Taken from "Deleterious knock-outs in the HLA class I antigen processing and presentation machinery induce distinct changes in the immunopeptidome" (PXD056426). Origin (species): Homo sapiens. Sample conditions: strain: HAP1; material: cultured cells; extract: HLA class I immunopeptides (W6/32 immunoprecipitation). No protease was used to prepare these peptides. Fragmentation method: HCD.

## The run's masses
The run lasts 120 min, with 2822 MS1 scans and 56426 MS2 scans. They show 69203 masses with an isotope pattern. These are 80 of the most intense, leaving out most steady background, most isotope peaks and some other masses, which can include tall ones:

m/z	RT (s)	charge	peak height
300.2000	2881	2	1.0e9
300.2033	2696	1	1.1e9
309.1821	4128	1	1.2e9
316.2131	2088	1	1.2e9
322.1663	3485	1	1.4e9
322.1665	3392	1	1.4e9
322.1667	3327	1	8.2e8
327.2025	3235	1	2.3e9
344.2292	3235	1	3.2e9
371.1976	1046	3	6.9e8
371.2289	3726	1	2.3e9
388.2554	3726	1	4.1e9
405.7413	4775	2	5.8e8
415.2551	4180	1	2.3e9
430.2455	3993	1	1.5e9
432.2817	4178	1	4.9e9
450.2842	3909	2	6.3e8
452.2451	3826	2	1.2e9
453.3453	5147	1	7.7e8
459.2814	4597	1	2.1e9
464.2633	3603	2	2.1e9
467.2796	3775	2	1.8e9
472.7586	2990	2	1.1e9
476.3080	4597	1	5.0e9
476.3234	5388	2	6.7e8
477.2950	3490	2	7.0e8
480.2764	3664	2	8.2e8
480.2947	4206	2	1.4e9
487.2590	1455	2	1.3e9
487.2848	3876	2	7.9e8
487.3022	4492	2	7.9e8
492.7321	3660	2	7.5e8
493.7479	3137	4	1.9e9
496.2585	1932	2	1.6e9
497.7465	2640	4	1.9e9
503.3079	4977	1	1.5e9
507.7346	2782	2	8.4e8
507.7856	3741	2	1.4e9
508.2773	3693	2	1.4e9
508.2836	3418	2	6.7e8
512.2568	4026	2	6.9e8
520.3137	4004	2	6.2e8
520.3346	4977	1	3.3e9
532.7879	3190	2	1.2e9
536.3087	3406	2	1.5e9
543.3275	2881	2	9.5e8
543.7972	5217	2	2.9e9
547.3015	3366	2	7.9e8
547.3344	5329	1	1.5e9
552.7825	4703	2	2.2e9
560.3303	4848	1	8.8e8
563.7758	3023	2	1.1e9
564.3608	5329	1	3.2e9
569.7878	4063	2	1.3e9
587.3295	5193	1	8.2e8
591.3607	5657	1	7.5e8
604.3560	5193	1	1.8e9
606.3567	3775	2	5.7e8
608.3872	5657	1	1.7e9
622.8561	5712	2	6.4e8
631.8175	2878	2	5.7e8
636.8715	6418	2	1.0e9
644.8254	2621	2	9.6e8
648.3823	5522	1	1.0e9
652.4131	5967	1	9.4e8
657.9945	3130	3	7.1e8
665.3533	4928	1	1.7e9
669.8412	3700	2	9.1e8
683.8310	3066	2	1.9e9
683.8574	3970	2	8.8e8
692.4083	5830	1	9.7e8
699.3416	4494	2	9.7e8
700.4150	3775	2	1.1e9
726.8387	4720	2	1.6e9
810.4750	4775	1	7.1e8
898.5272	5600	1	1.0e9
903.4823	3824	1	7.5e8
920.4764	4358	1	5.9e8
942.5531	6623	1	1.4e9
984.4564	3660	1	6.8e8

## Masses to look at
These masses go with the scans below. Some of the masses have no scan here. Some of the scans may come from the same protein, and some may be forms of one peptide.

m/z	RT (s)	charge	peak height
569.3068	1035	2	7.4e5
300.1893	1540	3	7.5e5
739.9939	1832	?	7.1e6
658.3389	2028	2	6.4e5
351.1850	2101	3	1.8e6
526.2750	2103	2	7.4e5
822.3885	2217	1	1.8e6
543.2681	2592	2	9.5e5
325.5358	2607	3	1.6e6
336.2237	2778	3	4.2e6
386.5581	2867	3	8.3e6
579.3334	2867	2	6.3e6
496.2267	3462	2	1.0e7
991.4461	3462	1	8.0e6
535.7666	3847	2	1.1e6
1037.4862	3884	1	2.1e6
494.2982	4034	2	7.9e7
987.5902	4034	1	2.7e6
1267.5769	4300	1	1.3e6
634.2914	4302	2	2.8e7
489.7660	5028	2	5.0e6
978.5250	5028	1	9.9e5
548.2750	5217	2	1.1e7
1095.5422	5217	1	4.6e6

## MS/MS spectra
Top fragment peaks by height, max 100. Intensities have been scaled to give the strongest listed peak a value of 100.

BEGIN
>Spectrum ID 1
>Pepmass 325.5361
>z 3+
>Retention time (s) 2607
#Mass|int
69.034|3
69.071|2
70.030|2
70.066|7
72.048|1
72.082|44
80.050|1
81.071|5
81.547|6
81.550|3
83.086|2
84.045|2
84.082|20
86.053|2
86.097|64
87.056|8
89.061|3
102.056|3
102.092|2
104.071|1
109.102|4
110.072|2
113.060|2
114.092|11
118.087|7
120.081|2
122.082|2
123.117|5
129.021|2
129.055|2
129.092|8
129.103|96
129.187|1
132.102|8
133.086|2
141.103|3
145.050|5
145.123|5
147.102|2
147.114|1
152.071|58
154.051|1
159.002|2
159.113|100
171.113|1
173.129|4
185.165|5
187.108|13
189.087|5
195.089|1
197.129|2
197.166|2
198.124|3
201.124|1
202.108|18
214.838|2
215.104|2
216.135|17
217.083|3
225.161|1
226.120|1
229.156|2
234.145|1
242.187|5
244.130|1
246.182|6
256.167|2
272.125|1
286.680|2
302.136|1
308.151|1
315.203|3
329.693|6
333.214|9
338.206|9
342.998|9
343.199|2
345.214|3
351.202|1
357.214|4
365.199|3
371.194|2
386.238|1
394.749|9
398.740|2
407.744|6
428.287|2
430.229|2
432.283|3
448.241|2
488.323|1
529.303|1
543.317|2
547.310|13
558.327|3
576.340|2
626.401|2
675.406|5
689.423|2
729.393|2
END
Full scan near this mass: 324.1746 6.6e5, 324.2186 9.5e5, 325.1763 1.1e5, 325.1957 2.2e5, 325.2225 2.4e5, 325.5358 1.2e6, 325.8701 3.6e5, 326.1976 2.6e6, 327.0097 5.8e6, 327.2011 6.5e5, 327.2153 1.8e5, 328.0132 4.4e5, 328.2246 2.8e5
Possible identities: {"SVLKDVSKV": "99%"}
Peaks accounted for:
159.113,a2
86.097,L/I immonium
72.082,V immonium
84.082,K-NH3 immonium
216.135,internal-SK
547.310,y5
187.108,b2
333.214,y3
338.206,y6 2+
394.749,y7 2+
118.087,y1
246.182,y2
329.693,y6-NH3 2+
675.406,y6
242.187,internal-LK
357.214,internal-LKD
432.283,y4
315.203,y3-H2O
198.124,internal-SK-H2O
343.199,internal-KDV
430.229,internal-KDVS
428.287,b4
215.104,internal-DV
229.156,y2-NH3
543.317,b5
302.136,internal-DVS
386.238,y7-NH3 2+
529.303,y5-H2O
244.130,internal-KD

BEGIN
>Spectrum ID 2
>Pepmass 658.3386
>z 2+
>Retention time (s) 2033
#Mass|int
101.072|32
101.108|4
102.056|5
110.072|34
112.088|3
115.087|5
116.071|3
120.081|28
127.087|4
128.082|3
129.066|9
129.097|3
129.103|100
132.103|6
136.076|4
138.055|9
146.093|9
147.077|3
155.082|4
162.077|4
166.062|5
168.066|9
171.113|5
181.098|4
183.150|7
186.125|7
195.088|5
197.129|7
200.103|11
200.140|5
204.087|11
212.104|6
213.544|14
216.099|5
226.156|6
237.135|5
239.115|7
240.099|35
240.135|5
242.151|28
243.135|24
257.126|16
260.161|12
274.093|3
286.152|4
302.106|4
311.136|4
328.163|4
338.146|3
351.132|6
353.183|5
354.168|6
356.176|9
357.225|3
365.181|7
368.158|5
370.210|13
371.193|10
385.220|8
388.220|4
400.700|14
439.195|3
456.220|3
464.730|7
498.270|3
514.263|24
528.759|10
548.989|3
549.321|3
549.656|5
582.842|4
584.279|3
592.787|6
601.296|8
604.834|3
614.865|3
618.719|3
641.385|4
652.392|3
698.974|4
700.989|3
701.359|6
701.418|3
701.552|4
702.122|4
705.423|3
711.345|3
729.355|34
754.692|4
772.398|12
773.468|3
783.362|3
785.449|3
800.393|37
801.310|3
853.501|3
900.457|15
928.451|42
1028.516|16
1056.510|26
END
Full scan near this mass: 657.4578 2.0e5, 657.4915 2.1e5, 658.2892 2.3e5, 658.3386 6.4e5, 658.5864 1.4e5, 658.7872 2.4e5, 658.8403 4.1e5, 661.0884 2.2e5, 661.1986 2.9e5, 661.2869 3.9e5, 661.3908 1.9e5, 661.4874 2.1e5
Possible identities: {"REVESQAQQQL": "99%"}
Peaks accounted for:
928.451,b8
800.393,b7
729.355,b6
101.072,Q immonium
242.151,y2-H2O
1056.510,b9
243.135,y2-NH3
514.263,b4
1028.516,a9
900.457,a8
400.700,b7 2+
370.210,y3-H2O
772.398,a7
260.161,y2
528.759,b9 2+
371.193,y3-NH3
356.176,b6-H2O 2+
385.220,b3
601.296,b5
464.730,b8 2+
365.181,b6 2+
701.359,a6
132.103,y1
592.787,b10 2+
102.056,E immonium
286.152,b2
328.163,internal-QAQ
388.220,y3
112.088,R-NH3 immonium
357.225,a3
498.270,y4-H2O
584.279,b10-NH3 2+
711.345,b6-H2O
783.362,b7-NH3
456.220,b8-NH3 2+

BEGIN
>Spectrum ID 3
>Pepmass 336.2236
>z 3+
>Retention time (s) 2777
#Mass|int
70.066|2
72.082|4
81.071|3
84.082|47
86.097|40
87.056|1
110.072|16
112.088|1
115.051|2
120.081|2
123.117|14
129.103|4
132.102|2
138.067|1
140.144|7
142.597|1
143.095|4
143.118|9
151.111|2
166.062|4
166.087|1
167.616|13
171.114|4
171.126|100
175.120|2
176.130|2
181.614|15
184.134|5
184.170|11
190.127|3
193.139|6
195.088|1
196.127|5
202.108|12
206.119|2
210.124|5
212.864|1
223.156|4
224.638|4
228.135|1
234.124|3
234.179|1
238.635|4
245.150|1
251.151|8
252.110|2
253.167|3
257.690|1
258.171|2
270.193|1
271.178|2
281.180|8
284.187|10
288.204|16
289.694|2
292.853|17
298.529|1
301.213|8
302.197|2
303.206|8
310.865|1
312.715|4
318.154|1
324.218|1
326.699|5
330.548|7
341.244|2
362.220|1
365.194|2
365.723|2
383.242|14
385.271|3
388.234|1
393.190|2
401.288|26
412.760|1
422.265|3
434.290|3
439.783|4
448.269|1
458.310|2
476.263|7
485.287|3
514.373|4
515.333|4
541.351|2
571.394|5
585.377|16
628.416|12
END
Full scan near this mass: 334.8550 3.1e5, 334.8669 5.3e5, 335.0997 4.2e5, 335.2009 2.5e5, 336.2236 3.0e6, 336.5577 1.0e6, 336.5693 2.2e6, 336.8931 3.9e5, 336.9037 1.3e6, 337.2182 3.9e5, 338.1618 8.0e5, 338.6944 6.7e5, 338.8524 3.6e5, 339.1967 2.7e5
Possible identities: {"KLHGGILRI": "99%"}
Peaks accounted for:
84.082,K-NH3 immonium
86.097,L/I immonium
401.288,y3
288.204,y2
110.072,H immonium
181.614,b3-NH3 2+
383.242,y7 2+
628.416,y6
330.548,precursor-NH3 3+
476.263,b5-NH3
210.124,b4-NH3 2+
571.394,y5
514.373,y4
439.783,y8 2+
238.635,b5-NH3 2+
190.127,b3 2+
365.194,internal-LHGG
252.110,internal-HGG
271.178,y2-NH3
132.102,y1
270.193,y2-H2O
112.088,R-NH3 immonium
362.220,b3-NH3
257.690,y4 2+
228.135,internal-GGI

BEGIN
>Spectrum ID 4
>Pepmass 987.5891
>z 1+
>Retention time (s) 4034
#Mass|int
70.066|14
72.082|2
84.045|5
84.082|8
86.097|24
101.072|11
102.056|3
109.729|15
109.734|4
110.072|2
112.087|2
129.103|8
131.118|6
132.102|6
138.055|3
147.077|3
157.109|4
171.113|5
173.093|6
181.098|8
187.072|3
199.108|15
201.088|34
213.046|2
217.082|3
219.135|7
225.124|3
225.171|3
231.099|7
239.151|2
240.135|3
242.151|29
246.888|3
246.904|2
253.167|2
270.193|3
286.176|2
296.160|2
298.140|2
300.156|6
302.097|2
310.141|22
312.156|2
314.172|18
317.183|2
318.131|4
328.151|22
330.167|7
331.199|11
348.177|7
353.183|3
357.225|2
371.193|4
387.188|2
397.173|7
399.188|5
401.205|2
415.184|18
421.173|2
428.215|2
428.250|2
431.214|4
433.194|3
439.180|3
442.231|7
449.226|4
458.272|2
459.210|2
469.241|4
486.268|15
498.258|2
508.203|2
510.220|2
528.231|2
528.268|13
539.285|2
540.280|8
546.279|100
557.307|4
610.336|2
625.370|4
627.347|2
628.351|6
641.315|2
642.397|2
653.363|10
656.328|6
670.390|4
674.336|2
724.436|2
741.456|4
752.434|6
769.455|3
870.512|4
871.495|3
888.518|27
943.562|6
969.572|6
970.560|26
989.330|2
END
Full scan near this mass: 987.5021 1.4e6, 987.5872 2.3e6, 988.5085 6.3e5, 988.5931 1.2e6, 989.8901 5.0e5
Possible identities: {"RLSEAIVTV": "99%"}
Peaks accounted for:
970.560,precursor-NH3
86.097,L/I immonium
486.268,b4
653.363,b6-NH3
540.280,b5-NH3
219.135,y2
969.572,precursor-H2O
752.434,b7-NH3
84.045,E-H2O immonium
557.307,b5
870.512,b8
469.241,b4-NH3
670.390,b6
769.455,b7
102.056,E immonium
270.193,b2
112.087,R-NH3 immonium
72.082,V immonium
458.272,a4
642.397,a6
357.225,b3

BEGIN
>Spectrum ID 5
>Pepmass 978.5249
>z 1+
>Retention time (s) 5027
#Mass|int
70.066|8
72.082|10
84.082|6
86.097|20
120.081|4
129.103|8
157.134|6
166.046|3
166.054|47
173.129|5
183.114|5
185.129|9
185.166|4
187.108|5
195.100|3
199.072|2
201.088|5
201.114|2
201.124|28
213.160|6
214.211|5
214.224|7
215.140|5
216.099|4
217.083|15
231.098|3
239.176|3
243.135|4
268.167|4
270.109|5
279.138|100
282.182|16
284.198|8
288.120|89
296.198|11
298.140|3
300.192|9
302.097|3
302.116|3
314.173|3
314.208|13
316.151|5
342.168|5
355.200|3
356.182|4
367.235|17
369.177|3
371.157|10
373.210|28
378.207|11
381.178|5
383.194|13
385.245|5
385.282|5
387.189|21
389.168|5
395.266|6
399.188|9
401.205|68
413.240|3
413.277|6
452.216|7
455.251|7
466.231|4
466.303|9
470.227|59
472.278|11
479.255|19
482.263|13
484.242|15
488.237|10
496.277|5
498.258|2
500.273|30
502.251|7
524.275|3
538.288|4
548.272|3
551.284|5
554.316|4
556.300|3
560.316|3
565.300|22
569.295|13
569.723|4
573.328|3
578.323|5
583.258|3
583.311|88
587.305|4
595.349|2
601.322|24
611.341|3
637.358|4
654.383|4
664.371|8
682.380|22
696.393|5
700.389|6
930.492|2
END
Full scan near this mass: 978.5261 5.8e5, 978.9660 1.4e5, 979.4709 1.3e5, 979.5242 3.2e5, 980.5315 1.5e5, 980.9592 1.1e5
Possible identities: {"SEAIVTVIM[Oxidation]": "99%"}
Peaks accounted for:
279.138,y2
288.120,b3
583.311,b6-H2O
401.205,b4
166.054,y1
500.273,b5
373.210,a4
201.124,internal-VT
601.322,b6
682.380,b7-H2O
86.097,L/I immonium
479.255,y4
282.182,internal-VTV-H2O
217.083,b2
482.263,b5-H2O
314.208,y3-CH4SO
383.194,b4-H2O
472.278,a5
378.207,y3
72.082,V immonium
185.129,internal-AI
300.192,internal-VTV
284.198,internal-AIV
413.277,internal-IVTV
213.160,internal-IV
157.134,internal-AI-CO
700.389,b7
578.323,y5
183.114,internal-VT-H2O
173.129,internal-VT-CO
215.140,y2-CH4SO
201.088,internal-EA
385.245,internal-AIVT
185.166,internal-IV-CO
314.173,internal-EAI
573.328,a6
413.240,internal-EAIV
560.316,y5-H2O

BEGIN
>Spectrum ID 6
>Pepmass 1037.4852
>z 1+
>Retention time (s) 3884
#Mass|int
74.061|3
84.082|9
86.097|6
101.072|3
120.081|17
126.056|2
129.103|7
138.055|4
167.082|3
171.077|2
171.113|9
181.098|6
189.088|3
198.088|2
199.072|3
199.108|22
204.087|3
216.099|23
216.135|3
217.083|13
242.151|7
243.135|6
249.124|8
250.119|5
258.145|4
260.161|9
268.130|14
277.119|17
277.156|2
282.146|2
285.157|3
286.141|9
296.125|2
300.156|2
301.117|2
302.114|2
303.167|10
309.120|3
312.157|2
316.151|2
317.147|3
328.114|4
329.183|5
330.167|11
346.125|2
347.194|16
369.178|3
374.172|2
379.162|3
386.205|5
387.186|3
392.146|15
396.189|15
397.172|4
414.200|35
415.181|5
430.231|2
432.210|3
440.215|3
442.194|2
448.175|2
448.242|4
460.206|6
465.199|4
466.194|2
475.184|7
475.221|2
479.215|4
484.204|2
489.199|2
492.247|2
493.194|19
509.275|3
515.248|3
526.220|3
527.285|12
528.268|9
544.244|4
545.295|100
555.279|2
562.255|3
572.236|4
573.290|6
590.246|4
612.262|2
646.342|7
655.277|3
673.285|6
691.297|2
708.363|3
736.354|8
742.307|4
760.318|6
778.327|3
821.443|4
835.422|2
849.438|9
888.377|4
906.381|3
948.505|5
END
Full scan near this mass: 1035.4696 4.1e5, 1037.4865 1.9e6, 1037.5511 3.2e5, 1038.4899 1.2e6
Possible identities: {"FEDTPTSQL": "99%"}
Peaks accounted for:
545.295,y5
414.200,internal-PTSQ
216.099,internal-SQ
199.108,internal-TP
493.194,b4
120.081,F immonium
277.119,b2
347.194,y3
392.146,b3
268.130,internal-PTS-H2O
217.083,internal-DT
527.285,y5-H2O
260.161,y2
528.268,y5-NH3
171.113,internal-TP-CO
286.141,internal-PTS
249.124,a2
475.184,b4-H2O
646.342,y6
242.151,y2-H2O
181.098,internal-TP-H2O
673.285,b6-H2O
760.318,b7-H2O
86.097,L/I immonium
415.181,internal-DTPT
329.183,y3-H2O
328.114,internal-EDT-H2O
888.377,b8-H2O
448.242,y4
590.246,b5
572.236,b5-H2O
465.199,a4
562.255,a5
101.072,Q immonium
778.327,b7
906.381,b8
387.186,internal-TPTS
189.088,internal-TS
199.072,internal-DT-H2O
317.147,internal-TSQ
74.061,T immonium
300.156,internal-TPT
691.297,b6
282.146,internal-TPT-H2O
430.231,y4-H2O
171.077,internal-TS-H2O
346.125,internal-EDT
198.088,internal-SQ-H2O

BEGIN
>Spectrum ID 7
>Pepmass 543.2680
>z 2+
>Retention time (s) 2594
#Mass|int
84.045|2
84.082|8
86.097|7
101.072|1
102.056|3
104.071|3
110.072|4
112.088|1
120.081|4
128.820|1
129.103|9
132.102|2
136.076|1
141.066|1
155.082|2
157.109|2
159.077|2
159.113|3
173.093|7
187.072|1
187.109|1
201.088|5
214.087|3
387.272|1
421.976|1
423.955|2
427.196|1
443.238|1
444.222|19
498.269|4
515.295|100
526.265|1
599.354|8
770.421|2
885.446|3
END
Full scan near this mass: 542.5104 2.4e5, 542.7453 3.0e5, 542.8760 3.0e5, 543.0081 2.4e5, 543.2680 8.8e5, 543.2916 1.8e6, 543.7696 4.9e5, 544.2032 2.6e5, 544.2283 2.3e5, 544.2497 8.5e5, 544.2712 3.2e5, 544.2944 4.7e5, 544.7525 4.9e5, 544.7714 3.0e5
Possible identities: {"AEDGNPDRVL": "99%"}
Peaks accounted for:
599.354,y5
86.097,L/I immonium
173.093,a2
201.088,b2
885.446,y8
102.056,E immonium
770.421,y7
132.102,y1
84.045,E-H2O immonium
387.272,y3
112.088,R-NH3 immonium

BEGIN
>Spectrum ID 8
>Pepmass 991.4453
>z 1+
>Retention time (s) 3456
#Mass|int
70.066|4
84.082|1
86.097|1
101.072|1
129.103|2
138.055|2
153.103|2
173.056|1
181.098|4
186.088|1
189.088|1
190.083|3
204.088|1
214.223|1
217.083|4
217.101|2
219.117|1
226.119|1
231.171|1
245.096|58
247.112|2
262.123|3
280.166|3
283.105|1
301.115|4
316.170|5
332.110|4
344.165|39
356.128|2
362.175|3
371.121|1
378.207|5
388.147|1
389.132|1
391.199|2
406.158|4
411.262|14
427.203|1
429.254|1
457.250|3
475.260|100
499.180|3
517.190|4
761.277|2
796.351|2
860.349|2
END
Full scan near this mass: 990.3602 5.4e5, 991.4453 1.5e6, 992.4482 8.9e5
Possible identities: {"SEDGQPM[Oxidation]VL": "99%"}
Peaks accounted for:
475.260,y4
245.096,internal-PM[Oxidation]
344.165,internal-PM[Oxidation]V
411.262,y4-CH4SO
378.207,y3
70.066,P immonium
301.115,internal-DGQ
217.083,b2
332.110,b3
517.190,b5
457.250,y4-H2O
499.180,b5-H2O
860.349,b8
761.277,b7
247.112,internal-M[Oxidation]V
217.101,internal-PM[Oxidation]-CO
796.351,b8-CH4SO
189.088,a2
173.056,internal-DG
389.132,b4
226.119,internal-QP
101.072,Q immonium
231.171,y2
186.088,internal-GQ
86.097,L/I immonium
371.121,b4-H2O
219.117,internal-M[Oxidation]V-CO

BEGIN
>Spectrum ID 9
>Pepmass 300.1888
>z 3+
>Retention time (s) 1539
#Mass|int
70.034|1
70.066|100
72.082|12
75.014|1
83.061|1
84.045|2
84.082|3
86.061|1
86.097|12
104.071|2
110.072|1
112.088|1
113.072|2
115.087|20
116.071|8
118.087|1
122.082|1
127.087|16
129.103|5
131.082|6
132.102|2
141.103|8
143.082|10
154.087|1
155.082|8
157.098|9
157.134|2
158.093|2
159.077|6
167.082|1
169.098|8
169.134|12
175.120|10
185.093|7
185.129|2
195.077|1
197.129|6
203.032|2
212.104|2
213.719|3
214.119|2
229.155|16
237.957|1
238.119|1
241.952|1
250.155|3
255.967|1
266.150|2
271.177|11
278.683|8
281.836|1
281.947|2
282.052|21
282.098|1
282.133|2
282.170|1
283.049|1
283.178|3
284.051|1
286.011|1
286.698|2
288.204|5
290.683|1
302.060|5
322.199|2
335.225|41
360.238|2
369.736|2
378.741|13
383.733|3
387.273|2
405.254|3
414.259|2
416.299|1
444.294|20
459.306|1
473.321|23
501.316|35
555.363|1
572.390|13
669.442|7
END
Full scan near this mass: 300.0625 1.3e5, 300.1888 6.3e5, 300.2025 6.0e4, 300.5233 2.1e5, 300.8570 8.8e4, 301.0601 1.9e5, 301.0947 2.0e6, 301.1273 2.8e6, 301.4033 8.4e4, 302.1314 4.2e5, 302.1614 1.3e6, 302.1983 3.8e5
Possible identities: {"AASPVGKRL": "99%"}
Peaks accounted for:
70.066,P immonium
335.225,y6 2+
473.321,y4
115.087,a2
378.741,y7 2+
572.390,y5
169.134,internal-PV-CO
72.082,V immonium
86.097,L/I immonium
271.177,y2-NH3
143.082,b2
157.098,internal-VG
185.093,internal-SP
669.442,y6
131.082,internal-AS-CO
159.077,internal-AS
197.129,internal-PV
129.103,internal-VG-CO
288.204,y2
84.082,K-NH3 immonium
405.254,y8-H2O 2+
212.104,b3-H2O
414.259,y8 2+
286.698,y5 2+
132.102,y1
369.736,y7-H2O 2+
167.082,internal-SP-H2O
416.299,y3
112.088,R-NH3 immonium
555.363,y5-NH3

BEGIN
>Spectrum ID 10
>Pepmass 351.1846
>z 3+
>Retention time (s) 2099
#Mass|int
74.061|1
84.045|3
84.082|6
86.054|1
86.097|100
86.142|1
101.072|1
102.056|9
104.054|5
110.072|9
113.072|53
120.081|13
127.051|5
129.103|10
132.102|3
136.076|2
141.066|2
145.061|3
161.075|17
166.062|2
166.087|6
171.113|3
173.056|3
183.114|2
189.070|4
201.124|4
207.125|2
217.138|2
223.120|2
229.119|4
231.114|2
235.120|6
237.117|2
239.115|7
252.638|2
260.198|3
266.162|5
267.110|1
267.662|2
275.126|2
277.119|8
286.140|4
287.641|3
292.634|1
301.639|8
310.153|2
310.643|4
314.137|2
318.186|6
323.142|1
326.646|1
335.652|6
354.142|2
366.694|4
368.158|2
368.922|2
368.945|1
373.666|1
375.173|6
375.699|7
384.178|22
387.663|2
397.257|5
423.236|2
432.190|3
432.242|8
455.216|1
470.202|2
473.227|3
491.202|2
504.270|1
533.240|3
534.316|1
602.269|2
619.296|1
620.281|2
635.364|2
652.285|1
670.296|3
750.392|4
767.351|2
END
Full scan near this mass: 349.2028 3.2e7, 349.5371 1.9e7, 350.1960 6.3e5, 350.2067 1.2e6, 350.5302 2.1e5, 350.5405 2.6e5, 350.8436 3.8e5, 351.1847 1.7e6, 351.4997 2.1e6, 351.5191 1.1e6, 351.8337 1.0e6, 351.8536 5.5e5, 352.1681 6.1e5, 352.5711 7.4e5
Possible identities: {"GMLDTHHKL": "99%"}
Peaks accounted for:
86.097,L/I immonium
161.075,a2
110.072,H immonium
432.242,y7 2+
375.699,y6 2+
239.115,internal-TH
84.082,K-NH3 immonium
318.186,y5 2+
104.054,M immonium
266.162,internal-HK
397.257,y3
189.070,b2
229.119,internal-LD
366.694,y6-H2O 2+
750.392,y6
201.124,internal-LD-CO
132.102,y1
260.198,y2
275.126,internal-HH
423.236,y7-H2O 2+
635.364,y5
491.202,internal-DTHH
267.662,y4 2+
354.142,internal-DTH
74.061,T immonium
504.270,internal-THHK
534.316,y4

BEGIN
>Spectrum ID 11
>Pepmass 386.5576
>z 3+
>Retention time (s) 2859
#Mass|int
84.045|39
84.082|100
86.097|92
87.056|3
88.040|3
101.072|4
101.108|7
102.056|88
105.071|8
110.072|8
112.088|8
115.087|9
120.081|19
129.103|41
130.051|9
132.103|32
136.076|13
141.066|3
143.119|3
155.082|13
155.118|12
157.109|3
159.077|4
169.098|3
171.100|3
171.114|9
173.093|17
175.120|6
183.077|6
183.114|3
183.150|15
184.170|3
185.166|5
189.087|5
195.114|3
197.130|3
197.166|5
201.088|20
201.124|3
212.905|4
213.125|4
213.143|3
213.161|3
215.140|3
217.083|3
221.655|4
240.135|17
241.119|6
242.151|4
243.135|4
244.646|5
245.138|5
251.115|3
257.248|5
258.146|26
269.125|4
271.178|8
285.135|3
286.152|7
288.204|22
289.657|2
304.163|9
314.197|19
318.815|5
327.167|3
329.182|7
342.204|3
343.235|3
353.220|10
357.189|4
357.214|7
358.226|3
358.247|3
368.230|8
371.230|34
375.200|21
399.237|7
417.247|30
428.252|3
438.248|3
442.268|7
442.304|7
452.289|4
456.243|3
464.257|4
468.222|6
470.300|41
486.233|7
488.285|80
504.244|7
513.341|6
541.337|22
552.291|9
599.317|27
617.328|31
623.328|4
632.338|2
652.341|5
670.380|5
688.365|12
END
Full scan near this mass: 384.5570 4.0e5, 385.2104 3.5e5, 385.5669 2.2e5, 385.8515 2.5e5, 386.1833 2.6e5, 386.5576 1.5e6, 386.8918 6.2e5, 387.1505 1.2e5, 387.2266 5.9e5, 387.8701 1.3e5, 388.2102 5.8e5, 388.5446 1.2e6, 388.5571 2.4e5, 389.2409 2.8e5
Possible identities: {"KEIVAEAERL": "99%"}
Peaks accounted for:
84.082,K-NH3 immonium
86.097,L/I immonium
102.056,E immonium
488.285,y4
470.300,b4
84.045,E-H2O immonium
371.230,b3
132.103,y1
617.328,y5
417.247,y3
599.317,y5-H2O
258.146,b2
288.204,y2
541.337,b5
201.088,internal-AE
173.093,internal-AE-CO
240.135,b2-H2O
688.365,y6
353.220,b3-H2O
171.114,internal-VA
271.178,y2-NH3
112.088,R-NH3 immonium
486.233,internal-EAER
286.152,internal-ER
101.108,a1
442.304,a4
399.237,y3-H2O
183.077,internal-AE-H2O
513.341,a5
241.119,b2-NH3
244.646,y4 2+
670.380,b6
185.166,internal-IV-CO
243.135,internal-EI
452.289,b4-H2O
357.189,internal-AER
143.119,internal-VA-CO
215.140,internal-EI-CO
343.235,a3
213.161,internal-IV
342.204,internal-EIV

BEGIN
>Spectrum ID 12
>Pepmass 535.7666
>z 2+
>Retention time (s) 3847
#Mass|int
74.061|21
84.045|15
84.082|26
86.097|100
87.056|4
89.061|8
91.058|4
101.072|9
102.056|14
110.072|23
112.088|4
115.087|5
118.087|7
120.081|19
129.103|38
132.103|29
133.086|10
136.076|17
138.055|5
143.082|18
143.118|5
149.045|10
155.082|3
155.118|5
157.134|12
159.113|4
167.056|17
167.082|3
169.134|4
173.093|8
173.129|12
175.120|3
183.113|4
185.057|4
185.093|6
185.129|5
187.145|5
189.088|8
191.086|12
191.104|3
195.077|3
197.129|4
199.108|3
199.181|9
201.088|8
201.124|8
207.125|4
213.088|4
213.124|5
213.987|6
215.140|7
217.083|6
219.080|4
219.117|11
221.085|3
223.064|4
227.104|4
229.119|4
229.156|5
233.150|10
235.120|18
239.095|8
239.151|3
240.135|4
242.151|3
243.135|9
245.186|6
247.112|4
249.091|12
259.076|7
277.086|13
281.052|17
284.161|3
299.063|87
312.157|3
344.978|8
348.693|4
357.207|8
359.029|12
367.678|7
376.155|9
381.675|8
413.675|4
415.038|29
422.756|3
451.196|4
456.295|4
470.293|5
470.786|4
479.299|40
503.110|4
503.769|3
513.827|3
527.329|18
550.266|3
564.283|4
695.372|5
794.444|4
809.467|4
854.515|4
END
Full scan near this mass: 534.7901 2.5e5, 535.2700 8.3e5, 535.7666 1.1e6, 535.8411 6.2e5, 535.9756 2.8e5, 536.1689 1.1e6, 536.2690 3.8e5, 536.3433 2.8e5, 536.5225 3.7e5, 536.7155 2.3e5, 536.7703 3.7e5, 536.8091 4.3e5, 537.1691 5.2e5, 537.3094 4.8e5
Possible identities: {"M[Oxidation]EVSEPHIL": "99%"}
Peaks accounted for:
86.097,L/I immonium
479.299,y4
132.103,y1
110.072,H immonium
84.045,E-H2O immonium
102.056,E immonium
277.086,b2
249.091,a2
376.155,b3
259.076,b2-H2O
245.186,y2
695.372,y6
413.675,b7 2+
213.088,b2-CH4SO
451.196,internal-SEPH
794.444,y7
312.157,b3-CH4SO
503.769,precursor-CH4SO 2+

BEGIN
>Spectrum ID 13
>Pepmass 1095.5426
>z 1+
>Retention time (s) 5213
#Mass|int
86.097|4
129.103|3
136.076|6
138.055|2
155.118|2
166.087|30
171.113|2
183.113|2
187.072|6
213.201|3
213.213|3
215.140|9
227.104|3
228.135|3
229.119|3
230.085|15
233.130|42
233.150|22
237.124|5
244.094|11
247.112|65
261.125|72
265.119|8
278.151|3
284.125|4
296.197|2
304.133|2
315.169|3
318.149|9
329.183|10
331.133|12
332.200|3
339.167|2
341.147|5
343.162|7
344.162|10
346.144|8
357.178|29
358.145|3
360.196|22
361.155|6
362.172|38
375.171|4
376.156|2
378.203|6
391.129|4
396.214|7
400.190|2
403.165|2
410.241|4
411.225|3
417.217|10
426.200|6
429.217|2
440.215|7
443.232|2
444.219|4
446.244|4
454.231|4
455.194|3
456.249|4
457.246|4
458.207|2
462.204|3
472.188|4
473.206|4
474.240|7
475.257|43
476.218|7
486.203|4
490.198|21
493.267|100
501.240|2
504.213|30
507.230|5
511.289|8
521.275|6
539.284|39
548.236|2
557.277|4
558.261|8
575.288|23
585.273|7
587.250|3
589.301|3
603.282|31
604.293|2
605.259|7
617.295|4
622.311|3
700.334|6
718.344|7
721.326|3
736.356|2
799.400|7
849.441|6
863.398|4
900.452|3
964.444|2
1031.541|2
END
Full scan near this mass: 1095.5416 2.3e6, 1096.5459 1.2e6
Possible identities: {"VM[Oxidation]IGGEPYTL": "99%"}
Peaks accounted for:
493.267,y4
247.112,b2
475.257,y4-H2O
539.284,b6-CH4SO
362.172,internal-PYT
603.282,b6
357.178,internal-IGGE
575.288,a6
233.150,y2
360.196,b3
244.094,internal-GGE
344.162,internal-PYT-H2O
417.217,b4
215.140,y2-H2O
318.149,internal-M[Oxidation]IG
396.214,y3
718.344,y7-H2O
585.273,b6-H2O
474.240,b5
799.400,b8-CH4SO
378.203,y3-H2O
700.334,b7
849.441,y8
136.076,Y immonium
341.147,internal-GGEP
410.241,b5-CH4SO
446.244,a5
86.097,L/I immonium
863.398,b8
375.171,internal-M[Oxidation]IGG
284.125,internal-GEP
622.311,y5
900.452,b9-CH4SO
228.135,internal-IGG
332.200,a3
964.444,b9
296.197,b3-CH4SO
604.293,y5-H2O
183.113,b2-CH4SO
1031.541,precursor-CH4SO
736.356,y7

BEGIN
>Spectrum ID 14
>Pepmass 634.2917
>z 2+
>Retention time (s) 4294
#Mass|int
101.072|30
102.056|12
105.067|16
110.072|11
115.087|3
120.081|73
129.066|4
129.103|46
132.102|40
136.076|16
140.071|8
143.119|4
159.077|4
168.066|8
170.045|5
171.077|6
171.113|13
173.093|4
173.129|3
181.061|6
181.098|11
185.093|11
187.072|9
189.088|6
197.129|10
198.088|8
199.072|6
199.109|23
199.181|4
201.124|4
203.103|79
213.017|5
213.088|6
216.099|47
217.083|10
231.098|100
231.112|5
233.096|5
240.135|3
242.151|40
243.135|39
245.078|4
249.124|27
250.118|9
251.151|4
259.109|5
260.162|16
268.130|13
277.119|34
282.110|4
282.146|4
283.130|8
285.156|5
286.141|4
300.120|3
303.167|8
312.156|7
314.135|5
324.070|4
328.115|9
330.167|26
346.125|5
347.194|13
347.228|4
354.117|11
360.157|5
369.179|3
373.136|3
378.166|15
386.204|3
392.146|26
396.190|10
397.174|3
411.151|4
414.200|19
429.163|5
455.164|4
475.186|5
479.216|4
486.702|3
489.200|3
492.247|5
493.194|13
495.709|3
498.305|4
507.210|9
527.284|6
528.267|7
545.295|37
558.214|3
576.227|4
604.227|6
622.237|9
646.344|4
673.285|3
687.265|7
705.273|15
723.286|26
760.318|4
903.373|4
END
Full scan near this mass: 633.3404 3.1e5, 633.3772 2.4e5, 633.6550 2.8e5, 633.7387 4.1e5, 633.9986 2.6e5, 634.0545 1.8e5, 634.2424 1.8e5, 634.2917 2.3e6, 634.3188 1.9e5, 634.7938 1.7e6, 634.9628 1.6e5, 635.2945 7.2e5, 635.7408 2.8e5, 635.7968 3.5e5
Against scan 6, this peptide measures about 230.09 Da heavier. Recurring here: scan 6's y2, y3, y5 and y6. Moved by the same mass: scan 6's b2 to 507.210 (b4 here), b3 to 622.237 (b5 here), b4 to 723.286 (b6 here).
Possible identities: {"TEFEDTPTSQL": "99%"}
Peaks accounted for:
231.098,b2
203.103,a2
120.081,F immonium
216.099,internal-SQ
132.102,y1
242.151,y2-H2O
243.135,y2-NH3
545.295,y5
277.119,internal-EF
101.072,Q immonium
249.124,internal-EF-CO
330.167,y3-NH3
392.146,internal-FED
723.286,b6
199.109,internal-TP
414.200,internal-PTSQ
260.162,y2
378.166,b3
705.273,b6-H2O
171.113,internal-TP-CO
493.194,internal-FEDT
347.194,y3
268.130,internal-PTS-H2O
102.056,E immonium
181.098,internal-TP-H2O
217.083,internal-DT
328.115,internal-EDT-H2O
622.237,b5
507.210,b4
198.088,internal-SQ-H2O
528.267,y5-NH3
604.227,b5-H2O
213.088,b2-H2O
189.088,internal-TS
527.284,y5-H2O
199.072,internal-DT-H2O
171.077,internal-TS-H2O
259.109,internal-EF-H2O
360.157,b3-H2O
346.125,internal-EDT
314.135,internal-DTP
245.078,internal-ED
646.344,y6
903.373,b8-H2O
286.141,internal-PTS
479.216,a4
489.200,b4-H2O

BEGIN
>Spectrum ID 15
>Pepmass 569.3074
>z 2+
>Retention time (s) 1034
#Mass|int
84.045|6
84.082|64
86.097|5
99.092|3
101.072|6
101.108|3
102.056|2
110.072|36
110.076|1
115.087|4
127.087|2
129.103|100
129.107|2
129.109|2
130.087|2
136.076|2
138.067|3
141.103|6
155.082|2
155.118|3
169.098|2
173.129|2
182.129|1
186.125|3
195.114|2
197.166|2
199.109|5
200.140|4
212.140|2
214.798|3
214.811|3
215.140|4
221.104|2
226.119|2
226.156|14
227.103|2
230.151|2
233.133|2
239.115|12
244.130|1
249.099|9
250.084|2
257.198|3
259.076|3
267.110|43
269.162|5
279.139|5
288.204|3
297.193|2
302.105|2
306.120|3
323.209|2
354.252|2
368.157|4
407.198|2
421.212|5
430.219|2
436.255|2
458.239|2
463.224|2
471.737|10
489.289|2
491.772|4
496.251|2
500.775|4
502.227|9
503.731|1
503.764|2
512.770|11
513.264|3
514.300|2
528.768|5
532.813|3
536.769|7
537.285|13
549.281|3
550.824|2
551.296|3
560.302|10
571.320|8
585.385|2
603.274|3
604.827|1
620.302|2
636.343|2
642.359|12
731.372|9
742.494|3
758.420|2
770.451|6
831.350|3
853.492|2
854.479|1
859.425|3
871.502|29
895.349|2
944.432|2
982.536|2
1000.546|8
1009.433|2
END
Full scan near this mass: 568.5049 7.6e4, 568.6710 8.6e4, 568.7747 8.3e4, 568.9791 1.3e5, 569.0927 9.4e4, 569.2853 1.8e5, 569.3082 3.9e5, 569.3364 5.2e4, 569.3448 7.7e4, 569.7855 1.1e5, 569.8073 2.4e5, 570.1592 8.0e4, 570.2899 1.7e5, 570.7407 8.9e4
Possible identities: {"HETKAGPERL": "99%"}
Peaks accounted for:
84.082,K-NH3 immonium
267.110,b2
110.072,H immonium
871.502,y8
239.115,a2
642.359,y6
560.302,precursor-H2O 2+
249.099,b2-H2O
1000.546,y9
571.320,y5
84.045,E-H2O immonium
770.451,y7
86.097,L/I immonium
500.775,y9 2+
368.157,b3
491.772,y9-H2O 2+
101.108,K immonium
288.204,y2
549.281,b5-H2O
436.255,y8 2+
514.300,y4
853.492,y8-H2O
102.056,E immonium
982.536,y9-H2O
226.119,internal-AGP
496.251,b4
854.479,y8-NH3

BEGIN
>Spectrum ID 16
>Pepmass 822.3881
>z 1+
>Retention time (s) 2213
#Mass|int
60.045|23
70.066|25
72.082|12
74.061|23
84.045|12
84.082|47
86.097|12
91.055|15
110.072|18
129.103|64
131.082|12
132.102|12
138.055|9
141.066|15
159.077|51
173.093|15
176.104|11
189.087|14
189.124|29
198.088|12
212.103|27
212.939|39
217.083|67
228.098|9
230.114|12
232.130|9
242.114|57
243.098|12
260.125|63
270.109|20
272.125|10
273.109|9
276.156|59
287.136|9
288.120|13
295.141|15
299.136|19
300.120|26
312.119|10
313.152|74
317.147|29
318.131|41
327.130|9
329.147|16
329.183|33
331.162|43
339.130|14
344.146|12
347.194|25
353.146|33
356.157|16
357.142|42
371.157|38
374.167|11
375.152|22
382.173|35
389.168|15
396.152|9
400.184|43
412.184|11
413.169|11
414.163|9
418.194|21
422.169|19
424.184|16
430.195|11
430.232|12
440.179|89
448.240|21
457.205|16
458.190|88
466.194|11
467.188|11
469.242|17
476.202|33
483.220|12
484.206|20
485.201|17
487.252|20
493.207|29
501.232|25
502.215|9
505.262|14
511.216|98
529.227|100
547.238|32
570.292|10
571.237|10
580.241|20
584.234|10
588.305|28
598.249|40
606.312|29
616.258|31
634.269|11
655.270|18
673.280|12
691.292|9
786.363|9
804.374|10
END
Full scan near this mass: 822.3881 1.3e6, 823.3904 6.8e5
Possible identities: {"SETGTASGL": "99%"}
Peaks accounted for:
529.227,b6-H2O
458.190,b5-H2O
217.083,b2
260.125,internal-TGT
276.156,y3
242.114,internal-TGT-H2O
331.162,internal-TGTA
357.142,b4-H2O
318.131,b3
476.202,b5
329.183,y4-H2O
547.238,b6
616.258,b7-H2O
317.147,internal-GTAS
189.124,y2
606.312,y7
588.305,y7-H2O
212.103,internal-GTA-H2O
347.194,y4
60.045,a1
74.061,T immonium
375.152,b4
448.240,y5
487.252,y6-H2O
270.109,internal-ETG-H2O
389.168,internal-ETGT
189.087,a2
505.262,y6
288.120,internal-ETG
132.102,y1
430.232,y5-H2O
230.114,internal-GTA
86.097,L/I immonium
673.280,b8-H2O
84.045,E-H2O immonium
634.269,b7
804.374,precursor-H2O
691.292,b8

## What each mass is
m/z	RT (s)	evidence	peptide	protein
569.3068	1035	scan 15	HETKAGPERL	RRN3
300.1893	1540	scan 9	AASPVGKRL	KDM3B
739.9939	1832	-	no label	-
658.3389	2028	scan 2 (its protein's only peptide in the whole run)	REVESQAQQQL	CACNB3 (rests on one peptide)
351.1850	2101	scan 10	GMLDTHHKL	EIF5
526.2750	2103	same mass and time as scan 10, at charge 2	GMLDTHHKL	EIF5
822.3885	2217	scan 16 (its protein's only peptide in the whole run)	SETGTASGL	TM7SF3 (rests on one peptide)
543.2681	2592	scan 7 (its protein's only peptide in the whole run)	AEDGNPDRVL	TTC38 (rests on one peptide)
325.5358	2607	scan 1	SVLKDVSKV	KDM3B
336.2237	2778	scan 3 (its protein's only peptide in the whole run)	KLHGGILRI	EGLN3 (rests on one peptide)
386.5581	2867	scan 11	KEIVAEAERL	EIF5
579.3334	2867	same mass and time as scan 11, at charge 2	KEIVAEAERL	EIF5
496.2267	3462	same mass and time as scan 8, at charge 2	SEDGQPM[Oxidation]VL	KDM3B
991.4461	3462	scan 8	SEDGQPM[Oxidation]VL	KDM3B
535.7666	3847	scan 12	M[Oxidation]EVSEPHIL	SON
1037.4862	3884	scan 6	FEDTPTSQL	BRF1
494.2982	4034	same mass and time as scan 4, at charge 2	RLSEAIVTV	TMEM69
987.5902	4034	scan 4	RLSEAIVTV	TMEM69
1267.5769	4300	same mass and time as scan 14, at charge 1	TEFEDTPTSQL	BRF1
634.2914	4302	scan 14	TEFEDTPTSQL	BRF1
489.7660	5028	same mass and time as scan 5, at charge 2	SEAIVTVIM[Oxidation]	TMEM69
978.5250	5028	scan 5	SEAIVTVIM[Oxidation]	TMEM69
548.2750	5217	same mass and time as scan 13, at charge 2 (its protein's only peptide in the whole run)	VM[Oxidation]IGGEPYTL	CDC42 (rests on one peptide)
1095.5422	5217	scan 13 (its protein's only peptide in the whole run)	VM[Oxidation]IGGEPYTL	CDC42 (rests on one peptide)

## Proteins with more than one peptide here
- Scans 1, 8 and 9: 3 peptides of Lysine-specific demethylase 3B (KDM3B, Q7LBC6). These scans cover residues 5-13, 880-888 and 1475-1483 of its 1761 residues.
- Scans 4 and 5: 2 peptides of Transmembrane protein 69 (TMEM69, Q5SWH9). These scans cover residues 181-191 of its 247 residues.
- Scans 6 and 14: 2 peptides of Transcription factor IIIB 90 kDa subunit (BRF1, Q92994). These scans cover residues 265-275 of its 677 residues.
- Scans 10 and 11: 2 peptides of Eukaryotic translation initiation factor 5 (EIF5, P55010). These scans cover residues 129-137 and 261-270 of its 431 residues.